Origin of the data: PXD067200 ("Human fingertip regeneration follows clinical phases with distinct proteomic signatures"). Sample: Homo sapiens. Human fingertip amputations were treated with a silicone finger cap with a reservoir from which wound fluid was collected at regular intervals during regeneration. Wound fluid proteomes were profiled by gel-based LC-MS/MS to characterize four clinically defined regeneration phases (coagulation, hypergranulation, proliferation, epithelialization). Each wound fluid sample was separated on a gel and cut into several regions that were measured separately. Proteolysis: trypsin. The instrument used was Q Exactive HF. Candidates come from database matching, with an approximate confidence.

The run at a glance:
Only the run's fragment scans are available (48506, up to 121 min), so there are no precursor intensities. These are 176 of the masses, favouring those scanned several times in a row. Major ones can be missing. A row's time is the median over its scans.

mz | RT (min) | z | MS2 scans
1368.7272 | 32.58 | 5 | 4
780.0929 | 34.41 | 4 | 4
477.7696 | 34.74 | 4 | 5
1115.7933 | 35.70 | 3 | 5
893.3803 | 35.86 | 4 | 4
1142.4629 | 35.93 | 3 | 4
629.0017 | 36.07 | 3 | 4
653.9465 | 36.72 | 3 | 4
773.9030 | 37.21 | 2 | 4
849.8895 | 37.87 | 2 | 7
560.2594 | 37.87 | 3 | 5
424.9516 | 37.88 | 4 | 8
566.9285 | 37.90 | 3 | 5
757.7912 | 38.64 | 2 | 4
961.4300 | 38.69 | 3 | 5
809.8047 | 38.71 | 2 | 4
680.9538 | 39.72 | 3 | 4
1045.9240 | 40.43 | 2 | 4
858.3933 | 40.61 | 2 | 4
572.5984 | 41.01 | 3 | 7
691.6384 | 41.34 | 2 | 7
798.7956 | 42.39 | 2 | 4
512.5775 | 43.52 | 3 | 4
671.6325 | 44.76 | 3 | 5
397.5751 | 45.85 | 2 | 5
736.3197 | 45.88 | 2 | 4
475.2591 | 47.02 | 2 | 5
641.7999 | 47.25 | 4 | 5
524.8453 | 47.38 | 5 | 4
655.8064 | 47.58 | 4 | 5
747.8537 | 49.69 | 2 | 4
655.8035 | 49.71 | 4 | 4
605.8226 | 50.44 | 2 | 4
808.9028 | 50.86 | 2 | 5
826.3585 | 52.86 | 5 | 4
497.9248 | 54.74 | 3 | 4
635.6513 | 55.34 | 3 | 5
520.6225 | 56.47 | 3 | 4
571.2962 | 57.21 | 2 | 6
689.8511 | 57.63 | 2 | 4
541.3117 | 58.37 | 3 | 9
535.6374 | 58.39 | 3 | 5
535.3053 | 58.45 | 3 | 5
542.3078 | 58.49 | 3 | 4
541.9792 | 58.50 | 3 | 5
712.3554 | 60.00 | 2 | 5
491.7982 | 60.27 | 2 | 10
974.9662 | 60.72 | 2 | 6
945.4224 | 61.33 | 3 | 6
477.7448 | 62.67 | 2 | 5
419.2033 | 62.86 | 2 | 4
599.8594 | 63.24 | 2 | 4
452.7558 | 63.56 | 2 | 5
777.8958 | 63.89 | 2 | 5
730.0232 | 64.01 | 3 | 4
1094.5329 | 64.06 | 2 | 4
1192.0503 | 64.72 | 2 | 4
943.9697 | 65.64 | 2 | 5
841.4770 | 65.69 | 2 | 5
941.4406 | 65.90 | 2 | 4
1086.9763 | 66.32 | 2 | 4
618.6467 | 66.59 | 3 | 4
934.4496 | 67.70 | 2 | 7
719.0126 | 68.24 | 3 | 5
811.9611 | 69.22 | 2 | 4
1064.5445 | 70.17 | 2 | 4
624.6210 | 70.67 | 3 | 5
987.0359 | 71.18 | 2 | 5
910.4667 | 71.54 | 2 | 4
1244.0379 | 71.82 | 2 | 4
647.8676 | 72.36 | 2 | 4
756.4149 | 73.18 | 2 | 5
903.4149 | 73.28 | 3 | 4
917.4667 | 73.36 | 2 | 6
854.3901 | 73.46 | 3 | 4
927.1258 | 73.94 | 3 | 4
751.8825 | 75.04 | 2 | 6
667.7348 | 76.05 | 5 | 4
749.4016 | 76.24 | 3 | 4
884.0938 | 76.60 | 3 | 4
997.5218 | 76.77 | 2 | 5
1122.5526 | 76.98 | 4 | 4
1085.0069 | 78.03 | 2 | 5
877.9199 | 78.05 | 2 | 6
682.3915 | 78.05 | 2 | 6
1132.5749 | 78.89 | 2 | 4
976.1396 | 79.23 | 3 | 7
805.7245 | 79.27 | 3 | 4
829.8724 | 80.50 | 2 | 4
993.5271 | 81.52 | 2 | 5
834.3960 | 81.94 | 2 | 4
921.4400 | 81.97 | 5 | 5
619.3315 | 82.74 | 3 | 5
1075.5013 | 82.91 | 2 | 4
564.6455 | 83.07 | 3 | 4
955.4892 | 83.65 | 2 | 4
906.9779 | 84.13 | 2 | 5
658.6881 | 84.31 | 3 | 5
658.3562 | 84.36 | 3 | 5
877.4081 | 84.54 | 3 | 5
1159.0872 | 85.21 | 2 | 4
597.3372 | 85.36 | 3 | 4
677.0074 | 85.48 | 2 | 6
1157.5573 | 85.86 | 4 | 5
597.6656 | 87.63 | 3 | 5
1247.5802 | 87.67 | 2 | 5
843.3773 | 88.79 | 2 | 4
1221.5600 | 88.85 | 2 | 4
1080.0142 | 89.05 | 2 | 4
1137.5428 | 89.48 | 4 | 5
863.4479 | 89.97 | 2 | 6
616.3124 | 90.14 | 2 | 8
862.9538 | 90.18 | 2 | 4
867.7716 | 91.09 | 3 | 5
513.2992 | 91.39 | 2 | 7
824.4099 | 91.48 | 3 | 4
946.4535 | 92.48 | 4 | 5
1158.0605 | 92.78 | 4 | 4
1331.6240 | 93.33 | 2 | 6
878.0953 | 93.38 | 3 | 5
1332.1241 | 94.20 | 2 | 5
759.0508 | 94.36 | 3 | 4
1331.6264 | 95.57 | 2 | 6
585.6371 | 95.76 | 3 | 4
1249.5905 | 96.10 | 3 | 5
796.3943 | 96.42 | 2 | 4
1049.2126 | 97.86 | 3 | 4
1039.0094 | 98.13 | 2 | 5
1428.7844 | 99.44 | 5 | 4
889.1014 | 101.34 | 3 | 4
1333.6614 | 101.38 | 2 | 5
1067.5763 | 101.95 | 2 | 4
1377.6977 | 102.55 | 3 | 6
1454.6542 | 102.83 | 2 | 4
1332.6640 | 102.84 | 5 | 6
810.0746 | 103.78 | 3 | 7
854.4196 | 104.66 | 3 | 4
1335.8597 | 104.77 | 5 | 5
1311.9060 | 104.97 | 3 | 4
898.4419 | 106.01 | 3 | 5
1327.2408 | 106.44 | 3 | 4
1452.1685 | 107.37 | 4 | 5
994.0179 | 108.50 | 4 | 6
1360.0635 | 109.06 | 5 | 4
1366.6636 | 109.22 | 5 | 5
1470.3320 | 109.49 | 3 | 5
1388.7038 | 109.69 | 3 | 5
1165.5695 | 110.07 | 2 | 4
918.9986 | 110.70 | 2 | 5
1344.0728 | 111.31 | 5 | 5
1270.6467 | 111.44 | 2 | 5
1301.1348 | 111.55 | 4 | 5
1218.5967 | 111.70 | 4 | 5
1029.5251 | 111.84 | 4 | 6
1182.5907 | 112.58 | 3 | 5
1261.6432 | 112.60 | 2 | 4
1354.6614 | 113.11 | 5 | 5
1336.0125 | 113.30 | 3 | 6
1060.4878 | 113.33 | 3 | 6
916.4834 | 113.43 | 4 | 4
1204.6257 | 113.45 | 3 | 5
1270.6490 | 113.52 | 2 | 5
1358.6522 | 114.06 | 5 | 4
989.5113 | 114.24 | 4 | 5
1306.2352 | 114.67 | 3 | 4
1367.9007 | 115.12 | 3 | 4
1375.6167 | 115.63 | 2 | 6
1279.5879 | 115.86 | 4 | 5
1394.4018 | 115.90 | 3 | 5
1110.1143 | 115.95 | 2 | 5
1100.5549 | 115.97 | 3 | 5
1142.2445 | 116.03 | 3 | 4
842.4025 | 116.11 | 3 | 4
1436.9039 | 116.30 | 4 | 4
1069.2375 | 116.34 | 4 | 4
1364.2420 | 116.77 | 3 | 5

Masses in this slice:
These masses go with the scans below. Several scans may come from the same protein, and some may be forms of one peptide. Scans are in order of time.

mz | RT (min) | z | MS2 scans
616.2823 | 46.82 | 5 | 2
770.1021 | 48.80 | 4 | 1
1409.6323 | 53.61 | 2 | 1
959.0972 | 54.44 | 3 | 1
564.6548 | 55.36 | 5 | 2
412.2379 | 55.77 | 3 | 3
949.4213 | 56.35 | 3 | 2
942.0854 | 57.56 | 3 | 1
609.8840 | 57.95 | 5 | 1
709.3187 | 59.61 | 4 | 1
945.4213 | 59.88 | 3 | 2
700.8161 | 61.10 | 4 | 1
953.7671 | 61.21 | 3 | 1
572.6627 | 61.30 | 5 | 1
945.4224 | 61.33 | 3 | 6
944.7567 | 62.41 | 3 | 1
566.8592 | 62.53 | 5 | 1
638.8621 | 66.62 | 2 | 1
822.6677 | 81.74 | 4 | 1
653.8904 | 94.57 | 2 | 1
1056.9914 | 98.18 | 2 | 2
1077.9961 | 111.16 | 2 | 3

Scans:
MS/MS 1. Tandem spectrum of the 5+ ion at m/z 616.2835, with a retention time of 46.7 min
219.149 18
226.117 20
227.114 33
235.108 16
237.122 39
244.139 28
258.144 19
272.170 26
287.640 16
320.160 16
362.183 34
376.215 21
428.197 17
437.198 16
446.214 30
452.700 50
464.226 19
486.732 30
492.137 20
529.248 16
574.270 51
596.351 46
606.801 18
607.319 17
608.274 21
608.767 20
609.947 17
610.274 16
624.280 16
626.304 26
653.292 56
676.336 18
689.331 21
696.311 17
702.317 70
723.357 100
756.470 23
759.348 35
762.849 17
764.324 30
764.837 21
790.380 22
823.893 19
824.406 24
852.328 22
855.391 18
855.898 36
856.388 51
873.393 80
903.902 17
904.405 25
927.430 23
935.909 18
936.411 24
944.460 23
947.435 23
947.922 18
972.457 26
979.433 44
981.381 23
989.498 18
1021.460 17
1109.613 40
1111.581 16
Fragment ions:
226.117 → y5^3
227.114 → b2-NH3
244.139 → b2
258.144 → y2-NH3
287.640 → b4^2
376.215 → y3
428.197 → b3-H2O
446.214 → b3
464.226 → y7^2
574.270 → b4
624.280 → y15^3
653.292 → y16^3
676.336 → y5
689.331 → y11^2
702.317 → y17^3
762.849 → y12^2
790.380 → y6
855.898 → y14^2
927.430 → y7
935.909 → y15^2
936.411 → y15^2 iso1
947.435 → y16-CH4SO^2
979.433 → y16^2
Proposed peptide: SRW(+15.99)QEGNVFSC(+57.02)SVM(+15.99)HEALHNHYTQK
Confidence: highly likely
Competing matches: none
Protein: Immunoglobulin heavy constant gamma 4 (IGHG4, P01861)

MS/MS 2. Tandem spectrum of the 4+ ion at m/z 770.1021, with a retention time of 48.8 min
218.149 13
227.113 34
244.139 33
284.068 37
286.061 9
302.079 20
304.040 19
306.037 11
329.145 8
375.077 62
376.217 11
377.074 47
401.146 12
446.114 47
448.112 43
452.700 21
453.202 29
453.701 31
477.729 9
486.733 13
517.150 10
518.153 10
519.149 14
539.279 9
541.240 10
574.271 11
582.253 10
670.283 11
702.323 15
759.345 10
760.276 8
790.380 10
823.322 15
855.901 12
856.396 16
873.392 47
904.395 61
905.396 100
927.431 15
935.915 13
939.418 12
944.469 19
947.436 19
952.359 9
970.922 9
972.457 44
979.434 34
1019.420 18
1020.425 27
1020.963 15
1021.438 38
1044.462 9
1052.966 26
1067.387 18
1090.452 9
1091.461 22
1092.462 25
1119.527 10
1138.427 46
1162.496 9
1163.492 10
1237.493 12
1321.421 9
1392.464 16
Fragment ions:
227.113 → b2-NH3
244.139 → b2
376.217 → y3
539.279 → y4
574.271 → b4
790.380 → y6
855.901 → y14^2
856.396 → y14^2 iso1
927.431 → y7
935.915 → y15^2
947.436 → y16-CH4SO^2
970.922 → y16-NH3^2
979.434 → y16^2
1019.420 → b17^2
1020.963 → y17-CH4SO^2
1052.966 → y17^2
Proposed peptide: SRW(+15.99)QEGNVFSC(+57.02)SVM(+15.99)HEALHNHYTQK
Confidence: less likely
Competing matches: none
Protein: Immunoglobulin heavy constant gamma 4 (IGHG4, P01861), if the peptide is right

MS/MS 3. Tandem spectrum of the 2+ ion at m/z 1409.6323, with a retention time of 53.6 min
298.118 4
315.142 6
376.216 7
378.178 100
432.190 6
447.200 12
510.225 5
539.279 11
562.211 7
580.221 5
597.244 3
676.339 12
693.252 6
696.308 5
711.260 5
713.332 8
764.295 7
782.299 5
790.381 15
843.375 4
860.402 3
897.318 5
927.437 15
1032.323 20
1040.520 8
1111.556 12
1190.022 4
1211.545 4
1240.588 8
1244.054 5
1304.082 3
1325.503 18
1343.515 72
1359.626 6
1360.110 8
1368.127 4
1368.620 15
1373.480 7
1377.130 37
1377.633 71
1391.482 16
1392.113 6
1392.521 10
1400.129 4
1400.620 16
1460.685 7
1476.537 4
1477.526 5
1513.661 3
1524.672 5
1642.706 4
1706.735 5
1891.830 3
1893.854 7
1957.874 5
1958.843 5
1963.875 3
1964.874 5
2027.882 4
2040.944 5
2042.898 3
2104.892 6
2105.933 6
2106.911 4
Fragment ions:
298.118 → b2-NH3
315.142 → b2
376.216 → y3
539.279 → y4
597.244 → b5-NH3
676.339 → y5
696.308 → b6-NH3
713.332 → b6
790.381 → y6
843.375 → b7-NH3
860.402 → b7
927.437 → y7
1040.520 → y8
1111.556 → y9
1240.588 → y10
1359.626 → y11-H2O
1377.130 → prec-CH4SO^2
1377.633 → prec-CH4SO^2 iso1
1400.129 → prec-H2O^2
1400.620 → prec-NH3^2
1460.685 → y12-CH4SO
1513.661 → b13-CH4SO
1524.672 → y12
1642.706 → b14-CH4SO
1893.854 → y16-CH4SO
1957.874 → y16
1963.875 → b17-CH4SO
1964.874 → b17-CH4SO iso1
2027.882 → b17
2104.892 → y17
Proposed peptide: WQQGNVFSC(+57.02)SVM(+15.99)HEALHNHYTQK at M+1
Confidence: highly likely
Competing matches: none
Protein: Immunoglobulin gamma-1 heavy chain (P0DOX5) (or a close relative)

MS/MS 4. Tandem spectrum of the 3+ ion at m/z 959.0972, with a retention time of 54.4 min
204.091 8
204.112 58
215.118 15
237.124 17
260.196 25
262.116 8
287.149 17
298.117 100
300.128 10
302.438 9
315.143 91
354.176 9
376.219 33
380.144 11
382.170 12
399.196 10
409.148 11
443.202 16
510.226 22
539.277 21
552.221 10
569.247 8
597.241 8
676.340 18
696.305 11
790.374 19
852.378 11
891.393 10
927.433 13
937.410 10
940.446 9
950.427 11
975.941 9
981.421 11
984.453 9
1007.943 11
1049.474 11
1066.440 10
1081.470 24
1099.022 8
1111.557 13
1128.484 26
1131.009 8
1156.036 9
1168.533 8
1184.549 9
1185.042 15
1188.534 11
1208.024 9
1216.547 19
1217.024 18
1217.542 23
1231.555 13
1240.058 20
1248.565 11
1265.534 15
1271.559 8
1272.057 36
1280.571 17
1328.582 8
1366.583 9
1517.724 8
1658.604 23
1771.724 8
Compared with scan 1, the neutral mass is about 202.11 Da lighter. Shared peaks include scan 1's y3, y5, y6 and y7.
Fragment ions:
287.149 → a2
298.117 → b2-NH3
315.143 → b2
376.219 → y3
539.277 → y4
597.241 → b5-H2O
676.340 → y5
696.305 → b6-H2O
790.374 → y6
927.433 → y7
975.941 → y16-CH4SO^2
1007.943 → y16^2
1049.474 → y17-CH4SO^2
1081.470 → y17^2
1111.557 → y9
1131.009 → y18^2
1184.549 → y20-CH4SO^2
1185.042 → y20-CH4SO^2 iso1
1208.024 → y20-NH3^2
1216.547 → y20^2
1272.057 → y21-H2O^2
1517.724 → y12-CH4SO
Proposed peptide: WQEGNVFSC(+57.02)SVM(+15.99)H(+57.02)EALHNHYTQK
Confidence: about even
Competing matches: WQEGNVFSC(+57.02)SVM(+15.99)HE(+57.02)ALHNHYTQK (less likely)
Localization is not certain.
Protein: Immunoglobulin heavy constant gamma 4 (IGHG4, P01861), if the peptide is right

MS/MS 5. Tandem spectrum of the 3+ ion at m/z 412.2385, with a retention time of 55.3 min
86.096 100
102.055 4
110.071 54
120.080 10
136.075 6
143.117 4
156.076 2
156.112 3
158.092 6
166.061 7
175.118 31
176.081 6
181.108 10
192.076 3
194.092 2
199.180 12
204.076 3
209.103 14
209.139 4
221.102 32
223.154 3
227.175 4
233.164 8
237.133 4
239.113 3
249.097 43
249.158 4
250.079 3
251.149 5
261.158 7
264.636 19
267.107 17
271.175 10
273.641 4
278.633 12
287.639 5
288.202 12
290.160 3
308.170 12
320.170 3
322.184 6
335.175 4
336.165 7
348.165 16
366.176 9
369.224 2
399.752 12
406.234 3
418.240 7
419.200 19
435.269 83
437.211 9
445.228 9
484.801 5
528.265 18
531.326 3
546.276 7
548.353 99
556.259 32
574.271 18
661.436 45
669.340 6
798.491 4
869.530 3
Fragment ions:
86.096 → Imm-L/I
102.055 → a1
110.071 → Imm-H
120.080 → Imm-F
158.092 → y1-NH3
175.118 → y1
181.108 → internal AH-CO
199.180 → internal LL-CO
209.103 → internal AH
209.139 → internal HV-CO
223.154 → internal HL-CO
227.175 → internal LL
233.164 → internal LF-CO
237.133 → internal HV
239.113 → a2
249.097 → b2-H2O
251.149 → internal HL
261.158 → internal LF
267.107 → b2
271.175 → y2-NH3
278.633 → b5-H2O^2
287.639 → b5^2
288.202 → y2
308.170 → internal HVA
322.184 → internal AHL
335.175 → b6-H2O^2
348.165 → b3-H2O
366.176 → b3
369.224 → y9^3
399.752 → y6^2
406.234 → prec-H2O^3
418.240 → y3-NH3
419.200 → b4-H2O
435.269 → y3
437.211 → b4
445.228 → internal HVAH
484.801 → y8^2
531.326 → y4-NH3
546.276 → a5
548.353 → y4
556.259 → b5-H2O
574.271 → b5
661.436 → y5
669.340 → b6-H2O
798.491 → y6
869.530 → y7
Proposed peptide: EHVAHLLFLR
Confidence: almost certain
Competing matches: none
Protein: Alpha-1-acid glycoprotein 2 (ORM2, P19652)

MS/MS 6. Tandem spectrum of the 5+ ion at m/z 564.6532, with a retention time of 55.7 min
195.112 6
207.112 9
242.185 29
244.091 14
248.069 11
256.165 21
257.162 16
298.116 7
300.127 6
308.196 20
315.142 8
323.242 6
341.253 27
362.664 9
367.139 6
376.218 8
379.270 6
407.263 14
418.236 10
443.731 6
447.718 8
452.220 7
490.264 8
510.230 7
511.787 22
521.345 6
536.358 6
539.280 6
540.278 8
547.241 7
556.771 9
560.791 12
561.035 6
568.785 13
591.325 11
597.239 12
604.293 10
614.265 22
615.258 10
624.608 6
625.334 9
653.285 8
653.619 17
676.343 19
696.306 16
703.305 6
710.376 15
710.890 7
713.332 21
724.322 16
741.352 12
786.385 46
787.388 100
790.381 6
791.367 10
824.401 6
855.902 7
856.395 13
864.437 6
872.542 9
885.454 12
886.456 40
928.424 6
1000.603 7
Fragment ions:
257.162 → y2-H2O
298.116 → b2-NH3
315.142 → b2
376.218 → y3
539.280 → y4
556.771 → y9^2
597.239 → b5-H2O
624.608 → y15^3
653.619 → y16^3
676.343 → y5
696.306 → b6-H2O
791.367 → y6
856.395 → y14^2
928.424 → y7
Proposed peptide: WQEGNVFSC(+57.02)SVM(+15.99)HEALHN(+0.98)HYTQK
Confidence: highly likely
Competing matches: WQEGNVFSC(+57.02)SVMH(+15.99)EALHN(+0.98)HYTQK (less likely)
Localization is not certain.
Protein: Immunoglobulin heavy constant gamma 4 (IGHG4, P01861)

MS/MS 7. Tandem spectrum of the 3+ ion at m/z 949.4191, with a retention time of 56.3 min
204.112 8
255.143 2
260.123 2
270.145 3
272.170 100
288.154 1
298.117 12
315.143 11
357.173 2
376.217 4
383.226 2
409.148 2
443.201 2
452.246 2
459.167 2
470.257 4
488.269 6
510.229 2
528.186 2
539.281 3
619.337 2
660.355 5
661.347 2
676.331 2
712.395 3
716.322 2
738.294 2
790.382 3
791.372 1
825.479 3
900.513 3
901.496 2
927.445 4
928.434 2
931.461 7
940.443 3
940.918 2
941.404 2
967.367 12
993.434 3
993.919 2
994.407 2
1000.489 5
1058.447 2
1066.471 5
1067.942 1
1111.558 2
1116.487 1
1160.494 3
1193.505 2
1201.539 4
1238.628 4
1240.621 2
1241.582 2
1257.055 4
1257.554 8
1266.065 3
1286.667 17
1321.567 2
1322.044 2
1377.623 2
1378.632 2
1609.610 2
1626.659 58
Fragment ions:
270.145 → y4^2
298.117 → b2-NH3
315.143 → b2
376.217 → y3
539.281 → y4
676.331 → y5
790.382 → y6
927.445 → y7
993.434 → y16^2
1058.447 → y17-NH3^2
1111.558 → y9
1116.487 → y18^2
1193.505 → y20-NH3^2
1240.621 → y10
1257.554 → y21-H2O^2
1321.567 → y22-H2O^2
Proposed peptide: WQEGNVFS(+27.99)C(+57.02)SVM(+15.99)HEALHNHYTQK
Confidence: less likely
Competing matches: WQEGNVFSC(+57.02)S(+27.99)VM(+15.99)HEALHNHYTQK (less likely)
Localization is not certain.
Protein: Immunoglobulin heavy constant gamma 4 (IGHG4, P01861), if the peptide is right

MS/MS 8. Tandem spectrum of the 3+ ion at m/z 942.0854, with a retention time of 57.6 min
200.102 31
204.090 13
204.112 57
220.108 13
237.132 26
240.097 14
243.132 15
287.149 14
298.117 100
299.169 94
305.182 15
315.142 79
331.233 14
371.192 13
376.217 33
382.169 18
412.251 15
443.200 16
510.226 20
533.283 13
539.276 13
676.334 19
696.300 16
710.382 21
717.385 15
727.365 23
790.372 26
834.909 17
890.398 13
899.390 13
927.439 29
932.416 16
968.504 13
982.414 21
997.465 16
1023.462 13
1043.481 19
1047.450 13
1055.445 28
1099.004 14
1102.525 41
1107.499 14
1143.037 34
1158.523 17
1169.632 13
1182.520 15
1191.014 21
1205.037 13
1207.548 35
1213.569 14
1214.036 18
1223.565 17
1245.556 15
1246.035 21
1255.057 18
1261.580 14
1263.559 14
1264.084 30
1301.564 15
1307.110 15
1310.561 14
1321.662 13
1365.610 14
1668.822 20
Fragment ions:
287.149 → a2
298.117 → b2-NH3
315.142 → b2
376.217 → y3
539.276 → y4
676.334 → y5
696.300 → b6-H2O
790.372 → y6
927.439 → y7
982.414 → y16^2
1047.450 → y17-NH3^2
1182.520 → y20-NH3^2
1191.014 → y20^2
1245.556 → y10-NH3
1310.561 → y22-H2O^2
Proposed peptide: WQEGNVFSC(+57.02)SVMHEALHNHYTQK with a sodium ion in place of a proton (+21.982 Da); the site is not settled
Confidence: about even
Competing matches: none
Protein: Immunoglobulin heavy constant gamma 4 (IGHG4, P01861), if the peptide is right

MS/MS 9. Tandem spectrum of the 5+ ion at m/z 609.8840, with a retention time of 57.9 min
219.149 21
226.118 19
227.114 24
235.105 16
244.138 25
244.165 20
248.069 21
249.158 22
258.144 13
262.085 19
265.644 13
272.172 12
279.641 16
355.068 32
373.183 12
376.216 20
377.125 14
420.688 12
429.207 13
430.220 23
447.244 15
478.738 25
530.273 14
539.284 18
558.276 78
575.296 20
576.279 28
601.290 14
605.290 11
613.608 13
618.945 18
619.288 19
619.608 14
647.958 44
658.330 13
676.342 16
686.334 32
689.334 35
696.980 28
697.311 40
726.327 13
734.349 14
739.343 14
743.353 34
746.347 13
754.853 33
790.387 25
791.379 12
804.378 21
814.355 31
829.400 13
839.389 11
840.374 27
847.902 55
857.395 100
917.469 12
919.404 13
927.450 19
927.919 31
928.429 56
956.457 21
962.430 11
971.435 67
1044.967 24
Fragment ions:
226.118 → y5^3
227.114 → b2-NH3
235.105 → internal FS
244.138 → b2
248.069 → internal SC(+57.02)
258.144 → y2-NH3
279.641 → b4^2
376.216 → y3
420.688 → b7-NH3^2
429.207 → b7^2
430.220 → b3
478.738 → b8^2
539.284 → y4
558.276 → b4
618.945 → y15^3
647.958 → y16^3
658.330 → y5-H2O
676.342 → y5
686.334 → b5
689.334 → y11^2
696.980 → y17^3
697.311 → y17^3 iso1
726.327 → b6-NH3
743.353 → b6
746.347 → y12-NH3^2
754.853 → y12^2
790.387 → y6
804.378 → y13^2
829.400 → a7
839.389 → b7-H2O
840.374 → b7-NH3
847.902 → y14^2
857.395 → b7
919.404 → y15-NH3^2
927.450 → y7
927.919 → y15^2
928.429 → y15^2 iso1
956.457 → b8
962.430 → y16-H2O^2
971.435 → y16^2
1044.967 → y17^2
Proposed peptide: SRWQQGNVFSC(+57.02)SVMHEALHNHYTQK at M+1
Confidence: highly likely
Competing matches: none
Protein: Immunoglobulin gamma-1 heavy chain (P0DOX5) (or a close relative)

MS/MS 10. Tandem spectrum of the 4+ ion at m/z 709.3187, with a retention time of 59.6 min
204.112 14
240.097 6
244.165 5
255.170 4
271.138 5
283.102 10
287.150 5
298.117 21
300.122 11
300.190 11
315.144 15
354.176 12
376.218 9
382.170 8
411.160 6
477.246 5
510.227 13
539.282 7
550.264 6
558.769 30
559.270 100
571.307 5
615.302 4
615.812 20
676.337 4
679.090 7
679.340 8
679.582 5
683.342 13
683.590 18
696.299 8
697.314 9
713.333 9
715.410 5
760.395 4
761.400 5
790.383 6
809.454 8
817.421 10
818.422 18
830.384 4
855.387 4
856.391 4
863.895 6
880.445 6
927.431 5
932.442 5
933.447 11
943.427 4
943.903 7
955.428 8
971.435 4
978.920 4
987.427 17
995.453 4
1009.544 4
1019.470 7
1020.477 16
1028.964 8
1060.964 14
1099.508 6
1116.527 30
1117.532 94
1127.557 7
Compared with scan 6, the neutral mass is about 15.02 Da heavier. The peaks in common include scan 6's b2, y3, y4 and y5. Moved by the same mass, divided by the ion's charge: that scan's y7 to 943.427, y14^2 to 863.895.
Fragment ions:
287.150 → a2
298.117 → b2-NH3
315.144 → b2
376.218 → y3
539.282 → y4
676.337 → y5
696.299 → b6-H2O
790.383 → y6
855.387 → y14-NH3^2
863.895 → y14^2
943.427 → y7
943.903 → y15^2
955.428 → y16-CH4SO^2
978.920 → y16-NH3^2
987.427 → y16^2
1028.964 → y17-CH4SO^2
1060.964 → y17^2
1127.557 → y9
Proposed peptide: WQEGNVFSC(+57.02)SVM(+15.99)HEALH(+15.99)NHYTQK
Confidence: more likely than not
Competing matches: none
Protein: Immunoglobulin heavy constant gamma 4 (IGHG4, P01861), if the peptide is right

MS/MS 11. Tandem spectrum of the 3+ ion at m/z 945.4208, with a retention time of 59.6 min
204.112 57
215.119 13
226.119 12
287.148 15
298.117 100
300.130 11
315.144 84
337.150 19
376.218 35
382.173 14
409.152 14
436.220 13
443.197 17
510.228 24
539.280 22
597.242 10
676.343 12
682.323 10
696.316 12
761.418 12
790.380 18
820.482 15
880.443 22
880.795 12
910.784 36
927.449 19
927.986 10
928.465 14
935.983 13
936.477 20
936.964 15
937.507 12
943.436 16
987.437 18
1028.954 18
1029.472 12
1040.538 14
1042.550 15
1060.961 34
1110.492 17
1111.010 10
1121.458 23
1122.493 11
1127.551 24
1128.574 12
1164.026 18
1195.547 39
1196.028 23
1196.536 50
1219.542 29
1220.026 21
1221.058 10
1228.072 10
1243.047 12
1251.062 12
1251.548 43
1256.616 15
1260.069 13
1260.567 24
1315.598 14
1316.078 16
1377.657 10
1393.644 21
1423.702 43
Against scan 6, this peptide measures about 15.01 Da heavier. Recurring here: scan 6's b2, y3, y4 and y5. Moved by the same mass: that scan's y7 to 943.436.
Fragment ions:
287.148 → a2
298.117 → b2-NH3
315.144 → b2
376.218 → y3
539.280 → y4
597.242 → b5-H2O
676.343 → y5
696.316 → b6-H2O
790.380 → y6
943.436 → y7
987.437 → y16^2
1060.961 → y17^2
1110.492 → y18^2
1127.551 → y9
1164.026 → y20-CH4SO^2
1196.028 → y20^2
1196.536 → y20^2 iso1
1251.548 → y21-H2O^2
1256.616 → y10
1260.567 → y21^2
1316.078 → y22-NH3^2
1393.644 → y11
Proposed peptide: WQEGNVFSC(+57.02)SVM(+15.99)HEALH(+15.99)NHYTQK
Confidence: more likely than not
Competing matches: none
Protein: Immunoglobulin heavy constant gamma 4 (IGHG4, P01861), if the peptide is right

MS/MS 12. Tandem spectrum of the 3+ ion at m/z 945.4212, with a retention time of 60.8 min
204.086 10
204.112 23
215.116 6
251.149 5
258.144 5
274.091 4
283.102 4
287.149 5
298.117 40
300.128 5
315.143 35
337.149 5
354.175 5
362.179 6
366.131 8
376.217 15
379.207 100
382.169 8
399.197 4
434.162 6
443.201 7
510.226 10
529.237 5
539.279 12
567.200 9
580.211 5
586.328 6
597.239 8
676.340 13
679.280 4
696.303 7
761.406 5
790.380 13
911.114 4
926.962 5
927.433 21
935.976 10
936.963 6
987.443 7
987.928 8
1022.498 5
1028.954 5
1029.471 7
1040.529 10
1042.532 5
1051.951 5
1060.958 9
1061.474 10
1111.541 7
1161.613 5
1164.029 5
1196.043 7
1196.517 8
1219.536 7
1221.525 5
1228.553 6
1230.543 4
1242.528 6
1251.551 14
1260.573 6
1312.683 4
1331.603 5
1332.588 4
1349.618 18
Fragment ions:
258.144 → y2-NH3
287.149 → a2
298.117 → b2-NH3
315.143 → b2
376.217 → y3
539.279 → y4
597.239 → b5-H2O
676.340 → y5
696.303 → b6-H2O
790.380 → y6
927.433 → y7
987.443 → y16^2
1022.498 → y8-H2O
1040.529 → y8
1051.951 → y17-H2O^2
1060.958 → y17^2
1164.029 → y20-CH4SO^2
1196.043 → y20^2
1221.525 → b20-NH3^2
1228.553 → y21-CH4SO^2
1251.551 → y21-H2O^2
1260.573 → y21^2
Proposed peptide: WQEGNVFSC(+57.02)SVM(+15.99)H(+15.99)EALHNHYTQK
Confidence: less likely
Competing matches: none
Protein: Immunoglobulin heavy constant gamma 4 (IGHG4, P01861), if the peptide is right

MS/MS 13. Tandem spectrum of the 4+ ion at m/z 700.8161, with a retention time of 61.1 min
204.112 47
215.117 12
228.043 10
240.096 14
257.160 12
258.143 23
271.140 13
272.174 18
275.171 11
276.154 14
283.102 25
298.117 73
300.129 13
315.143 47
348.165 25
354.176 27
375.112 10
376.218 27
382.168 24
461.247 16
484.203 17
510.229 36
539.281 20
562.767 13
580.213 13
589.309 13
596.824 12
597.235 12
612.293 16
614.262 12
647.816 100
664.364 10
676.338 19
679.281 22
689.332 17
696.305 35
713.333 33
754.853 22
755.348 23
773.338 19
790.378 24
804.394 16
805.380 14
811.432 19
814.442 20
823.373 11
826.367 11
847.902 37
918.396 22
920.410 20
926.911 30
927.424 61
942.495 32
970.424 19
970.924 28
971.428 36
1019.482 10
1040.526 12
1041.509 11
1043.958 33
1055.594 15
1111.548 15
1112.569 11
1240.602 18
Against scan 6, this peptide measures about 18.99 Da lighter. Shared peaks include that scan's b2, y3, y4 and y5.
Fragment ions:
257.160 → y2-H2O
258.143 → y2-NH3
271.140 → internal GNV
275.171 → y2
298.117 → b2-NH3
315.143 → b2
376.218 → y3
539.281 → y4
597.235 → b5-H2O
612.293 → y10-NH3^2
676.338 → y5
689.332 → y11^2
696.305 → y17^3
790.378 → y6
918.396 → y15-NH3^2
926.911 → y15^2
970.424 → y16^2
970.924 → y16^2 iso1
971.428 → y16^2 iso2
1040.526 → y8
1043.958 → y17^2
1111.548 → y9
1240.602 → y10
Proposed peptide: WQEGNVFSC(+57.02)S(-18.01)VM(+15.99)HEALHNHYTQK
Confidence: about even
Competing matches: WQE(-18.01)GNVFSC(+57.02)SVM(+15.99)HEALHNHYTQK (less likely); WQEGNVFS(-18.01)C(+57.02)SVM(+15.99)HEALHNHYTQK (less likely)
Localization is not certain.
Protein: Immunoglobulin heavy constant gamma 4 (IGHG4, P01861)

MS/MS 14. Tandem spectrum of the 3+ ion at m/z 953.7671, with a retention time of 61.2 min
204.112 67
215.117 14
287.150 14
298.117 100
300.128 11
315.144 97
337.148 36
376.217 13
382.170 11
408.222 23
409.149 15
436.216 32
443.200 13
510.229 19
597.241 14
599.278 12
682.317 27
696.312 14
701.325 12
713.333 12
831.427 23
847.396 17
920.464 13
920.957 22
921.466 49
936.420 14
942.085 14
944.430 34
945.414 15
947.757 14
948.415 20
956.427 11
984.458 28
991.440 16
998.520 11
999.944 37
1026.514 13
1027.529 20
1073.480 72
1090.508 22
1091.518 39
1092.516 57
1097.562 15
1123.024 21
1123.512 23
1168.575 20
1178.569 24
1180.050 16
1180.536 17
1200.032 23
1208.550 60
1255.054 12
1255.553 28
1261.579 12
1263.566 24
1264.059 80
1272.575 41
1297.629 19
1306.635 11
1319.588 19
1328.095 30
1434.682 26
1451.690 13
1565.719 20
Fragment ions:
287.150 → a2
298.117 → b2-NH3
315.144 → b2
376.217 → y3
597.241 → b5-H2O
696.312 → b6-H2O
847.396 → y6
947.757 → prec-H2O^3
948.415 → b8
956.427 → y15^2
984.458 → y7
991.440 → y16-NH3^2
999.944 → y16^2
1073.480 → y17^2
1123.024 → y18^2
1168.575 → y9
1200.032 → y20-NH3^2
1208.550 → y20^2
1264.059 → y21-H2O^2
1297.629 → y10
1328.095 → y22-H2O^2
1434.682 → y11
1565.719 → y12
Proposed peptide: WQEGNVFSC(+57.02)SVMHEALHNH(+57.02)YTQK
Confidence: more likely than not
Competing matches: WQEGNVFSC(+57.02)SVMHEALH(+57.02)NHYTQK (less likely)
Localization is not certain.
Protein: Immunoglobulin heavy constant gamma 4 (IGHG4, P01861), if the peptide is right

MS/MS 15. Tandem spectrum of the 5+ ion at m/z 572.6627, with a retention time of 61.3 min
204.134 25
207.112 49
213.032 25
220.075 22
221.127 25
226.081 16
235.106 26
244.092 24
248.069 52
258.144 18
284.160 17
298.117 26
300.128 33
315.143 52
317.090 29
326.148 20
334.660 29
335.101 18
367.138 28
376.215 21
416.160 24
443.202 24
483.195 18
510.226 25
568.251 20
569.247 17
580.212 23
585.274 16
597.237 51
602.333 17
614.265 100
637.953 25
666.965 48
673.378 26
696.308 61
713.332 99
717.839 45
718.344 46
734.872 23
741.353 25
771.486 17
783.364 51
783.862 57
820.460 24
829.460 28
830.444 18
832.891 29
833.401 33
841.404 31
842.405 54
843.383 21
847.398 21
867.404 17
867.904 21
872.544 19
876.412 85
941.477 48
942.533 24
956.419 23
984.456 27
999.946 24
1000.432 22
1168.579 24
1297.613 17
Against scan 6, the neutral mass is about 40.05 Da heavier. The peaks in common include that scan's b2 and y3. Moved by the same mass, divided by the ion's charge: that scan's y14^2 to 876.412, y15^3 to 637.953, y16^3 to 666.965.
Fragment ions:
258.144 → y2-NH3
298.117 → b2-NH3
315.143 → b2
317.090 → internal SC(+57.02)S-H2O
335.101 → internal SC(+57.02)S
376.215 → y3
483.195 → b4-H2O
569.247 → prec-NH3^5
597.237 → b5-H2O
637.953 → y15^3
666.965 → y16^3
696.308 → b6-H2O
717.839 → y11^2
718.344 → y11^2 iso1
783.364 → y12^2
783.862 → y12^2 iso1
832.891 → y13^2
833.401 → y13^2 iso1
843.383 → b7-H2O
847.398 → y6
867.404 → y14-H2O^2
867.904 → y14-NH3^2
876.412 → y14^2
956.419 → y15^2
984.456 → y7
999.946 → y16^2
1168.579 → y9
1297.613 → y10
Proposed peptide: WQEGNVFSC(+57.02)SVMHEALHNH(+57.02)YTQK
Confidence: more likely than not
Competing matches: none
Protein: Immunoglobulin heavy constant gamma 4 (IGHG4, P01861), if the peptide is right

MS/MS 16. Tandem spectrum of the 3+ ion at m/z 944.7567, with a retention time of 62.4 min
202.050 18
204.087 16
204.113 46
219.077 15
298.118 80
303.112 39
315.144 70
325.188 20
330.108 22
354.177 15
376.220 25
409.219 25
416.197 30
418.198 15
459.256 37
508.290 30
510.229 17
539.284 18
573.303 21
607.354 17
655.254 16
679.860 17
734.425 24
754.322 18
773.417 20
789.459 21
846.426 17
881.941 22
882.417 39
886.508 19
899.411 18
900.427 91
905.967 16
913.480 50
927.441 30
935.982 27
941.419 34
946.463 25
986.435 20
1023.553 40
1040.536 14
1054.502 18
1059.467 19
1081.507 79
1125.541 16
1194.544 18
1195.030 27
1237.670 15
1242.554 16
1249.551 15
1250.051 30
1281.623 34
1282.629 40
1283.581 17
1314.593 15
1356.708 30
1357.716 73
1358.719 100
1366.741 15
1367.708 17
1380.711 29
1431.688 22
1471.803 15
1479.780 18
Fragment ions:
298.118 → b2-NH3
315.144 → b2
376.220 → y3
416.197 → a3
539.284 → y4
927.441 → y7
986.435 → y16^2
1040.536 → y8
1195.030 → y20^2
1314.593 → y22-H2O^2
Proposed peptide: WQEGNVFSC(+71.04)SVM(+15.99)HEALHNHYTQK
Confidence: less likely
Competing matches: none
Protein: Immunoglobulin heavy constant gamma 4 (IGHG4, P01861), if the peptide is right

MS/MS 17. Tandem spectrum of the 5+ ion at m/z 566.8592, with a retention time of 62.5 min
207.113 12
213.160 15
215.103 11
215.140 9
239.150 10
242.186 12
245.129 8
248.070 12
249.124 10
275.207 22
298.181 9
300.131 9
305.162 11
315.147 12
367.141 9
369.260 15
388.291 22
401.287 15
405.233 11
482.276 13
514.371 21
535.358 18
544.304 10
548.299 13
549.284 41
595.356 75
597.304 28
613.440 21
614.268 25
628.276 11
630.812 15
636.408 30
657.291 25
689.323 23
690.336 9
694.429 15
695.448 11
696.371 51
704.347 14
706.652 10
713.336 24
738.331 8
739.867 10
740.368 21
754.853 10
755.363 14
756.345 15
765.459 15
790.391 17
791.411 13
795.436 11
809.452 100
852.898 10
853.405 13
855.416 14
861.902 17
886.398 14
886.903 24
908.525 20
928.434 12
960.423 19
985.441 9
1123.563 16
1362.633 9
Fragment ions:
315.147 → b2
628.276 → y15^3
657.291 → y16^3
689.323 → y11^2
754.853 → y12^2
790.391 → y6
852.898 → y14-H2O^2
853.405 → y14-NH3^2
861.902 → y14^2
985.441 → y16^2
Proposed peptide: WQEGNVFSC(+57.02)S(+27.99)VMHEALHNHYTQK
Confidence: less likely
Competing matches: none
Protein: Immunoglobulin heavy constant gamma 4 (IGHG4, P01861), if the peptide is right

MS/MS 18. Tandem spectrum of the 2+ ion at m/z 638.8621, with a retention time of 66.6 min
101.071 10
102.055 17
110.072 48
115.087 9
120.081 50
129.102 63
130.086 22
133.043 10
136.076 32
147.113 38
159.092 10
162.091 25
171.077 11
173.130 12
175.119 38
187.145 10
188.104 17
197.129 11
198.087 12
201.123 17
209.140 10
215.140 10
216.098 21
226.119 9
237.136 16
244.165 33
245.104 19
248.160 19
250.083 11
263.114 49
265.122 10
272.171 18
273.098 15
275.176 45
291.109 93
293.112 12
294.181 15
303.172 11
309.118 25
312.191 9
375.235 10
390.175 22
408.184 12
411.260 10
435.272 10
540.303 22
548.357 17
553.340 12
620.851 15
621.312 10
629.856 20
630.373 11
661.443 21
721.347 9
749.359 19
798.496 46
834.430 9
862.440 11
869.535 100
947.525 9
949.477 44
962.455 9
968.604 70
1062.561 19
Against scan 5, the neutral mass is about 42.02 Da heavier. The peaks in common include scan 5's y1, y3, y4, y5, y6 and y7. Moved by the same mass: scan 5's b2 to 309.118, b3 to 408.184.
Fragment ions:
102.055 → Imm-E
110.072 → Imm-H
120.081 → Imm-F
175.119 → y1
209.140 → internal HV-CO
237.136 → internal HV
291.109 → b2-H2O
309.118 → b2
390.175 → b3-H2O
408.184 → b3
435.272 → y3
548.357 → y4
553.340 → y9^2
629.856 → prec-H2O^2
661.443 → y5
798.496 → y6
869.535 → y7
968.604 → y8
Proposed peptide: (+42.01)-EHVAHLLFLR
Confidence: about even
Competing matches: none
Protein: Alpha-1-acid glycoprotein 2 (ORM2, P19652), if the peptide is right

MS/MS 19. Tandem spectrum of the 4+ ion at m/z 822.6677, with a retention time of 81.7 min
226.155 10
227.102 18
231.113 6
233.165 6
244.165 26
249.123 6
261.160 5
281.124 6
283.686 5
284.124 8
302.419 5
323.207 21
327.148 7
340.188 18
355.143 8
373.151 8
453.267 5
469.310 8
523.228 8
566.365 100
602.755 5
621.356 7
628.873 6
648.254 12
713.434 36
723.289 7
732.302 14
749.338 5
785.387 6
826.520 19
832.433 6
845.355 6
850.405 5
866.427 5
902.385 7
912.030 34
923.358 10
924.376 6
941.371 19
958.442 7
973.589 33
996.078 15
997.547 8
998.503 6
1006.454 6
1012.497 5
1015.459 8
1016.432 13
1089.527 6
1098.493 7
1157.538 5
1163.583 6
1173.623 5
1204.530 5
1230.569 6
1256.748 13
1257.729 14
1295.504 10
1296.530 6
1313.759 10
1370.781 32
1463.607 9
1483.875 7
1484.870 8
Fragment ions:
226.155 → y2-H2O
227.102 → internal PE
233.165 → internal FL-CO
244.165 → y2
261.160 → internal FL
283.686 → y5^2
323.207 → internal PPK
355.143 → internal PPC(+57.02)
469.310 → y4
566.365 → y5
628.873 → y11^2
713.434 → y6
826.520 → y7
973.589 → y8
1256.748 → y11
1313.759 → y12
1370.781 → y13
1483.875 → y14
1484.870 → y14 iso1
Proposed peptide: ESKYGPPC(+57.02)PSC(+57.02)PAPEFLGGPSVFLFPPKPK
Confidence: highly likely
Competing matches: none
Protein: Immunoglobulin heavy constant gamma 4 (IGHG4, P01861)

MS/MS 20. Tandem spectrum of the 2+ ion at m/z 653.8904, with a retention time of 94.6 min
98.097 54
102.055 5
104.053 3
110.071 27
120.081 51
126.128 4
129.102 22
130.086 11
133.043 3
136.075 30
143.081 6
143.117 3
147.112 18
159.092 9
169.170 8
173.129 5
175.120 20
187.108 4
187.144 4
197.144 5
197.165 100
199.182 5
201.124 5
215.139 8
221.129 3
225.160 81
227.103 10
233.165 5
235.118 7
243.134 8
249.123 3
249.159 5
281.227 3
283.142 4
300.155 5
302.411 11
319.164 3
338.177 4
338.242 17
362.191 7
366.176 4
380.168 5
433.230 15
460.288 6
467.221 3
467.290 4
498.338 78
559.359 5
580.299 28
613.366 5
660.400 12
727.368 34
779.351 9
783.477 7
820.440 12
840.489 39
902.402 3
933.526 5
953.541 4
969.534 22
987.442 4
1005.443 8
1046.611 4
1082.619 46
Fragment ions:
98.097 → a1
102.055 → Imm-E
175.120 → y1
197.165 → a2
215.139 → internal LE-CO
225.160 → b2
243.134 → internal LE
300.155 → internal LEG
338.242 → b3
467.290 → b4
498.338 → y4
613.366 → y5
783.477 → y7
840.489 → y8
969.534 → y9
1082.619 → y10
Proposed peptide: (+26.02)-VVLEGGIDPILR
Confidence: highly likely
Competing matches: none
Protein: Myeloperoxidase (MPO, P05164)

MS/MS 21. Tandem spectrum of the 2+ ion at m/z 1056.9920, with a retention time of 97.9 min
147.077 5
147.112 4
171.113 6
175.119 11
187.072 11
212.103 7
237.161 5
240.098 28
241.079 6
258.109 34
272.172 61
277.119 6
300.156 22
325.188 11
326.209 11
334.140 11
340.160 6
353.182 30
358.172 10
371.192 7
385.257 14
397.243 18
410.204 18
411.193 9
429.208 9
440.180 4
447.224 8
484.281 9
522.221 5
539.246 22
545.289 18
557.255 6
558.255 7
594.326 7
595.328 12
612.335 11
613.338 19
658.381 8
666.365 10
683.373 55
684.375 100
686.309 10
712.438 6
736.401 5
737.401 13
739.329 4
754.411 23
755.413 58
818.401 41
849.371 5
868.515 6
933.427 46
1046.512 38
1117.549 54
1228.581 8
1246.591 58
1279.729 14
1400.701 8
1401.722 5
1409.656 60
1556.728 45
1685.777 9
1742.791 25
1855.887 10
Fragment ions:
171.113 → internal LG
175.119 → y1
187.072 → internal GE
240.098 → b2-H2O
241.079 → b2-NH3
258.109 → b2
272.172 → y2
277.119 → internal EF
300.156 → internal LGE
334.140 → internal GEF
353.182 → b3-H2O
371.192 → b3
385.257 → y3
410.204 → b4-H2O
440.180 → internal EFY
447.224 → internal LGEF
539.246 → b5-H2O
545.289 → y4
557.255 → b5
686.309 → b6-H2O
818.401 → y6
849.371 → b7-H2O
933.427 → y7
1046.512 → y8
1117.549 → y9
1228.581 → y10-H2O
1246.591 → y10
1409.656 → y11
1556.728 → y12
1685.777 → y13
1742.791 → y14
1855.887 → y15
Proposed peptide: EQLGEFYEALDC(+57.02)LC(+57.02)IPR
Confidence: almost certain
Competing matches: none
Protein: Alpha-1-acid glycoprotein 2 (ORM2, P19652)

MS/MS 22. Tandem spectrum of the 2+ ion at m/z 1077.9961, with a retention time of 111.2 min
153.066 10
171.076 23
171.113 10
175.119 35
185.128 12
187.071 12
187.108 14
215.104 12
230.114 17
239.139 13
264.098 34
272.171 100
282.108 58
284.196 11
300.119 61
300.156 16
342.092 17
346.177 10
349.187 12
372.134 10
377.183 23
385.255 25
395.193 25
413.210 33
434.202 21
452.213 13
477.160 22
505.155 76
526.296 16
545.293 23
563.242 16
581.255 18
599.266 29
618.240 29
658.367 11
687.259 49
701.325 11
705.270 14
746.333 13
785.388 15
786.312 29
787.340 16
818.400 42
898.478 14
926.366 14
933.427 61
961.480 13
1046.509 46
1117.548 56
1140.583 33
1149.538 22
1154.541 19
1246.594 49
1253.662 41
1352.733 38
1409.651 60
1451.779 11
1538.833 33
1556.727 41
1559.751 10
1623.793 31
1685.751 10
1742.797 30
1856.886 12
Against scan 21, the neutral mass is about 42.01 Da heavier. Shared peaks include that scan's y7, y8, y9, y10, y11, y12, y13 and y14. Moved by the same mass: that scan's b2 to 300.119, b5 to 599.266.
Fragment ions:
171.113 → internal LG
175.119 → y1
185.128 → internal AL
187.071 → internal GE
272.171 → y2
282.108 → b2-H2O
300.119 → b2
300.156 → internal LGE
385.255 → y3
395.193 → b3-H2O
452.213 → b4-H2O
581.255 → b5-H2O
599.266 → b5
658.367 → y5
746.333 → b6
818.400 → y6
933.427 → y7
1046.509 → y8
1117.548 → y9
1246.594 → y10
1409.651 → y11
1556.727 → y12
1685.751 → y13
1742.797 → y14
Proposed peptide: (+42.01)-EQLGEFYEALDC(+57.02)LC(+57.02)IPR
Confidence: about even
Competing matches: none
Protein: Alpha-1-acid glycoprotein 2 (ORM2, P19652), if the peptide is right

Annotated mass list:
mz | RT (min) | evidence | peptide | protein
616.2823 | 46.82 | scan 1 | SRW(+15.99)QEGNVFSC(+57.02)SVM(+15.99)HEALHNHYTQK | IGHG4
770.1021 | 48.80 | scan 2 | SRW(+15.99)QEGNVFSC(+57.02)SVM(+15.99)HEALHNHYTQK (only a guess) | IGHG4, if the peptide is right
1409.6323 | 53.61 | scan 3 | WQQGNVFSC(+57.02)SVM(+15.99)HEALHNHYTQK at M+1 | Immunoglobulin gamma-1 heavy chain (P0DOX5) (or a close relative)
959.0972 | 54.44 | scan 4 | WQEGNVFSC(+57.02)SVM(+15.99)H(+57.02)EALHNHYTQK (uncertain) | IGHG4, if the peptide is right
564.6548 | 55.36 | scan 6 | WQEGNVFSC(+57.02)SVM(+15.99)HEALHN(+0.98)HYTQK (site uncertain) | IGHG4
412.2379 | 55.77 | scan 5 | EHVAHLLFLR | ORM2
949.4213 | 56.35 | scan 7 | WQEGNVFS(+27.99)C(+57.02)SVM(+15.99)HEALHNHYTQK (only a guess) | IGHG4, if the peptide is right
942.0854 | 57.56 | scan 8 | WQEGNVFSC(+57.02)SVMHEALHNHYTQK plus a sodium ion in place of a proton (+21.982 Da), site not determined (only a guess) | IGHG4, if the peptide is right
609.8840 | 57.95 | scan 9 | SRWQQGNVFSC(+57.02)SVMHEALHNHYTQK at M+1 | Immunoglobulin gamma-1 heavy chain (P0DOX5) (or a close relative)
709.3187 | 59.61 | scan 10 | WQEGNVFSC(+57.02)SVM(+15.99)HEALH(+15.99)NHYTQK (uncertain) | IGHG4, if the peptide is right
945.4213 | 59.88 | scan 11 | WQEGNVFSC(+57.02)SVM(+15.99)HEALH(+15.99)NHYTQK (uncertain) | IGHG4, if the peptide is right
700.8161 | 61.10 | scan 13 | WQEGNVFSC(+57.02)S(-18.01)VM(+15.99)HEALHNHYTQK (site uncertain) | IGHG4
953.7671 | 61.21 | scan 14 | WQEGNVFSC(+57.02)SVMHEALHNH(+57.02)YTQK (uncertain) | IGHG4, if the peptide is right
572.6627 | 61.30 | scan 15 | WQEGNVFSC(+57.02)SVMHEALHNH(+57.02)YTQK (uncertain) | IGHG4, if the peptide is right
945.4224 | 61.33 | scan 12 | WQEGNVFSC(+57.02)SVM(+15.99)H(+15.99)EALHNHYTQK (only a guess) | IGHG4, if the peptide is right
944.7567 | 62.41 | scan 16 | WQEGNVFSC(+71.04)SVM(+15.99)HEALHNHYTQK (only a guess) | IGHG4, if the peptide is right
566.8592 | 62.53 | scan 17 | WQEGNVFSC(+57.02)S(+27.99)VMHEALHNHYTQK (only a guess) | IGHG4, if the peptide is right
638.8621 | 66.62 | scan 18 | (+42.01)-EHVAHLLFLR (uncertain) | ORM2, if the peptide is right
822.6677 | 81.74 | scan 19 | ESKYGPPC(+57.02)PSC(+57.02)PAPEFLGGPSVFLFPPKPK | IGHG4
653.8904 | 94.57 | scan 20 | (+26.02)-VVLEGGIDPILR | MPO
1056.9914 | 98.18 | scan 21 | EQLGEFYEALDC(+57.02)LC(+57.02)IPR | ORM2
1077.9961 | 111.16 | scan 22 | (+42.01)-EQLGEFYEALDC(+57.02)LC(+57.02)IPR (uncertain) | ORM2, if the peptide is right

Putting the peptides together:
- Scans 1, 6, 13 and 19: 3 peptides of Immunoglobulin heavy constant gamma 4 (IGHG4, P01861). These scans cover residues 99-128 and 295-319 of its 396 residues. Scans 2, 4, 7, 8, 10, 11, 12, 14, 15, 16 and 17 may belong here too.
- Scans 3 and 9: 2 peptides of Immunoglobulin gamma-1 heavy chain (P0DOX5). These scans cover residues 417-441 of its 449 residues. Each could also come from a close relative.
- Scans 5 and 21: 2 peptides of Alpha-1-acid glycoprotein 2 (ORM2, P19652). These scans cover residues 114-123 and 154-170 of its 201 residues. Scans 18 and 22 may belong here too.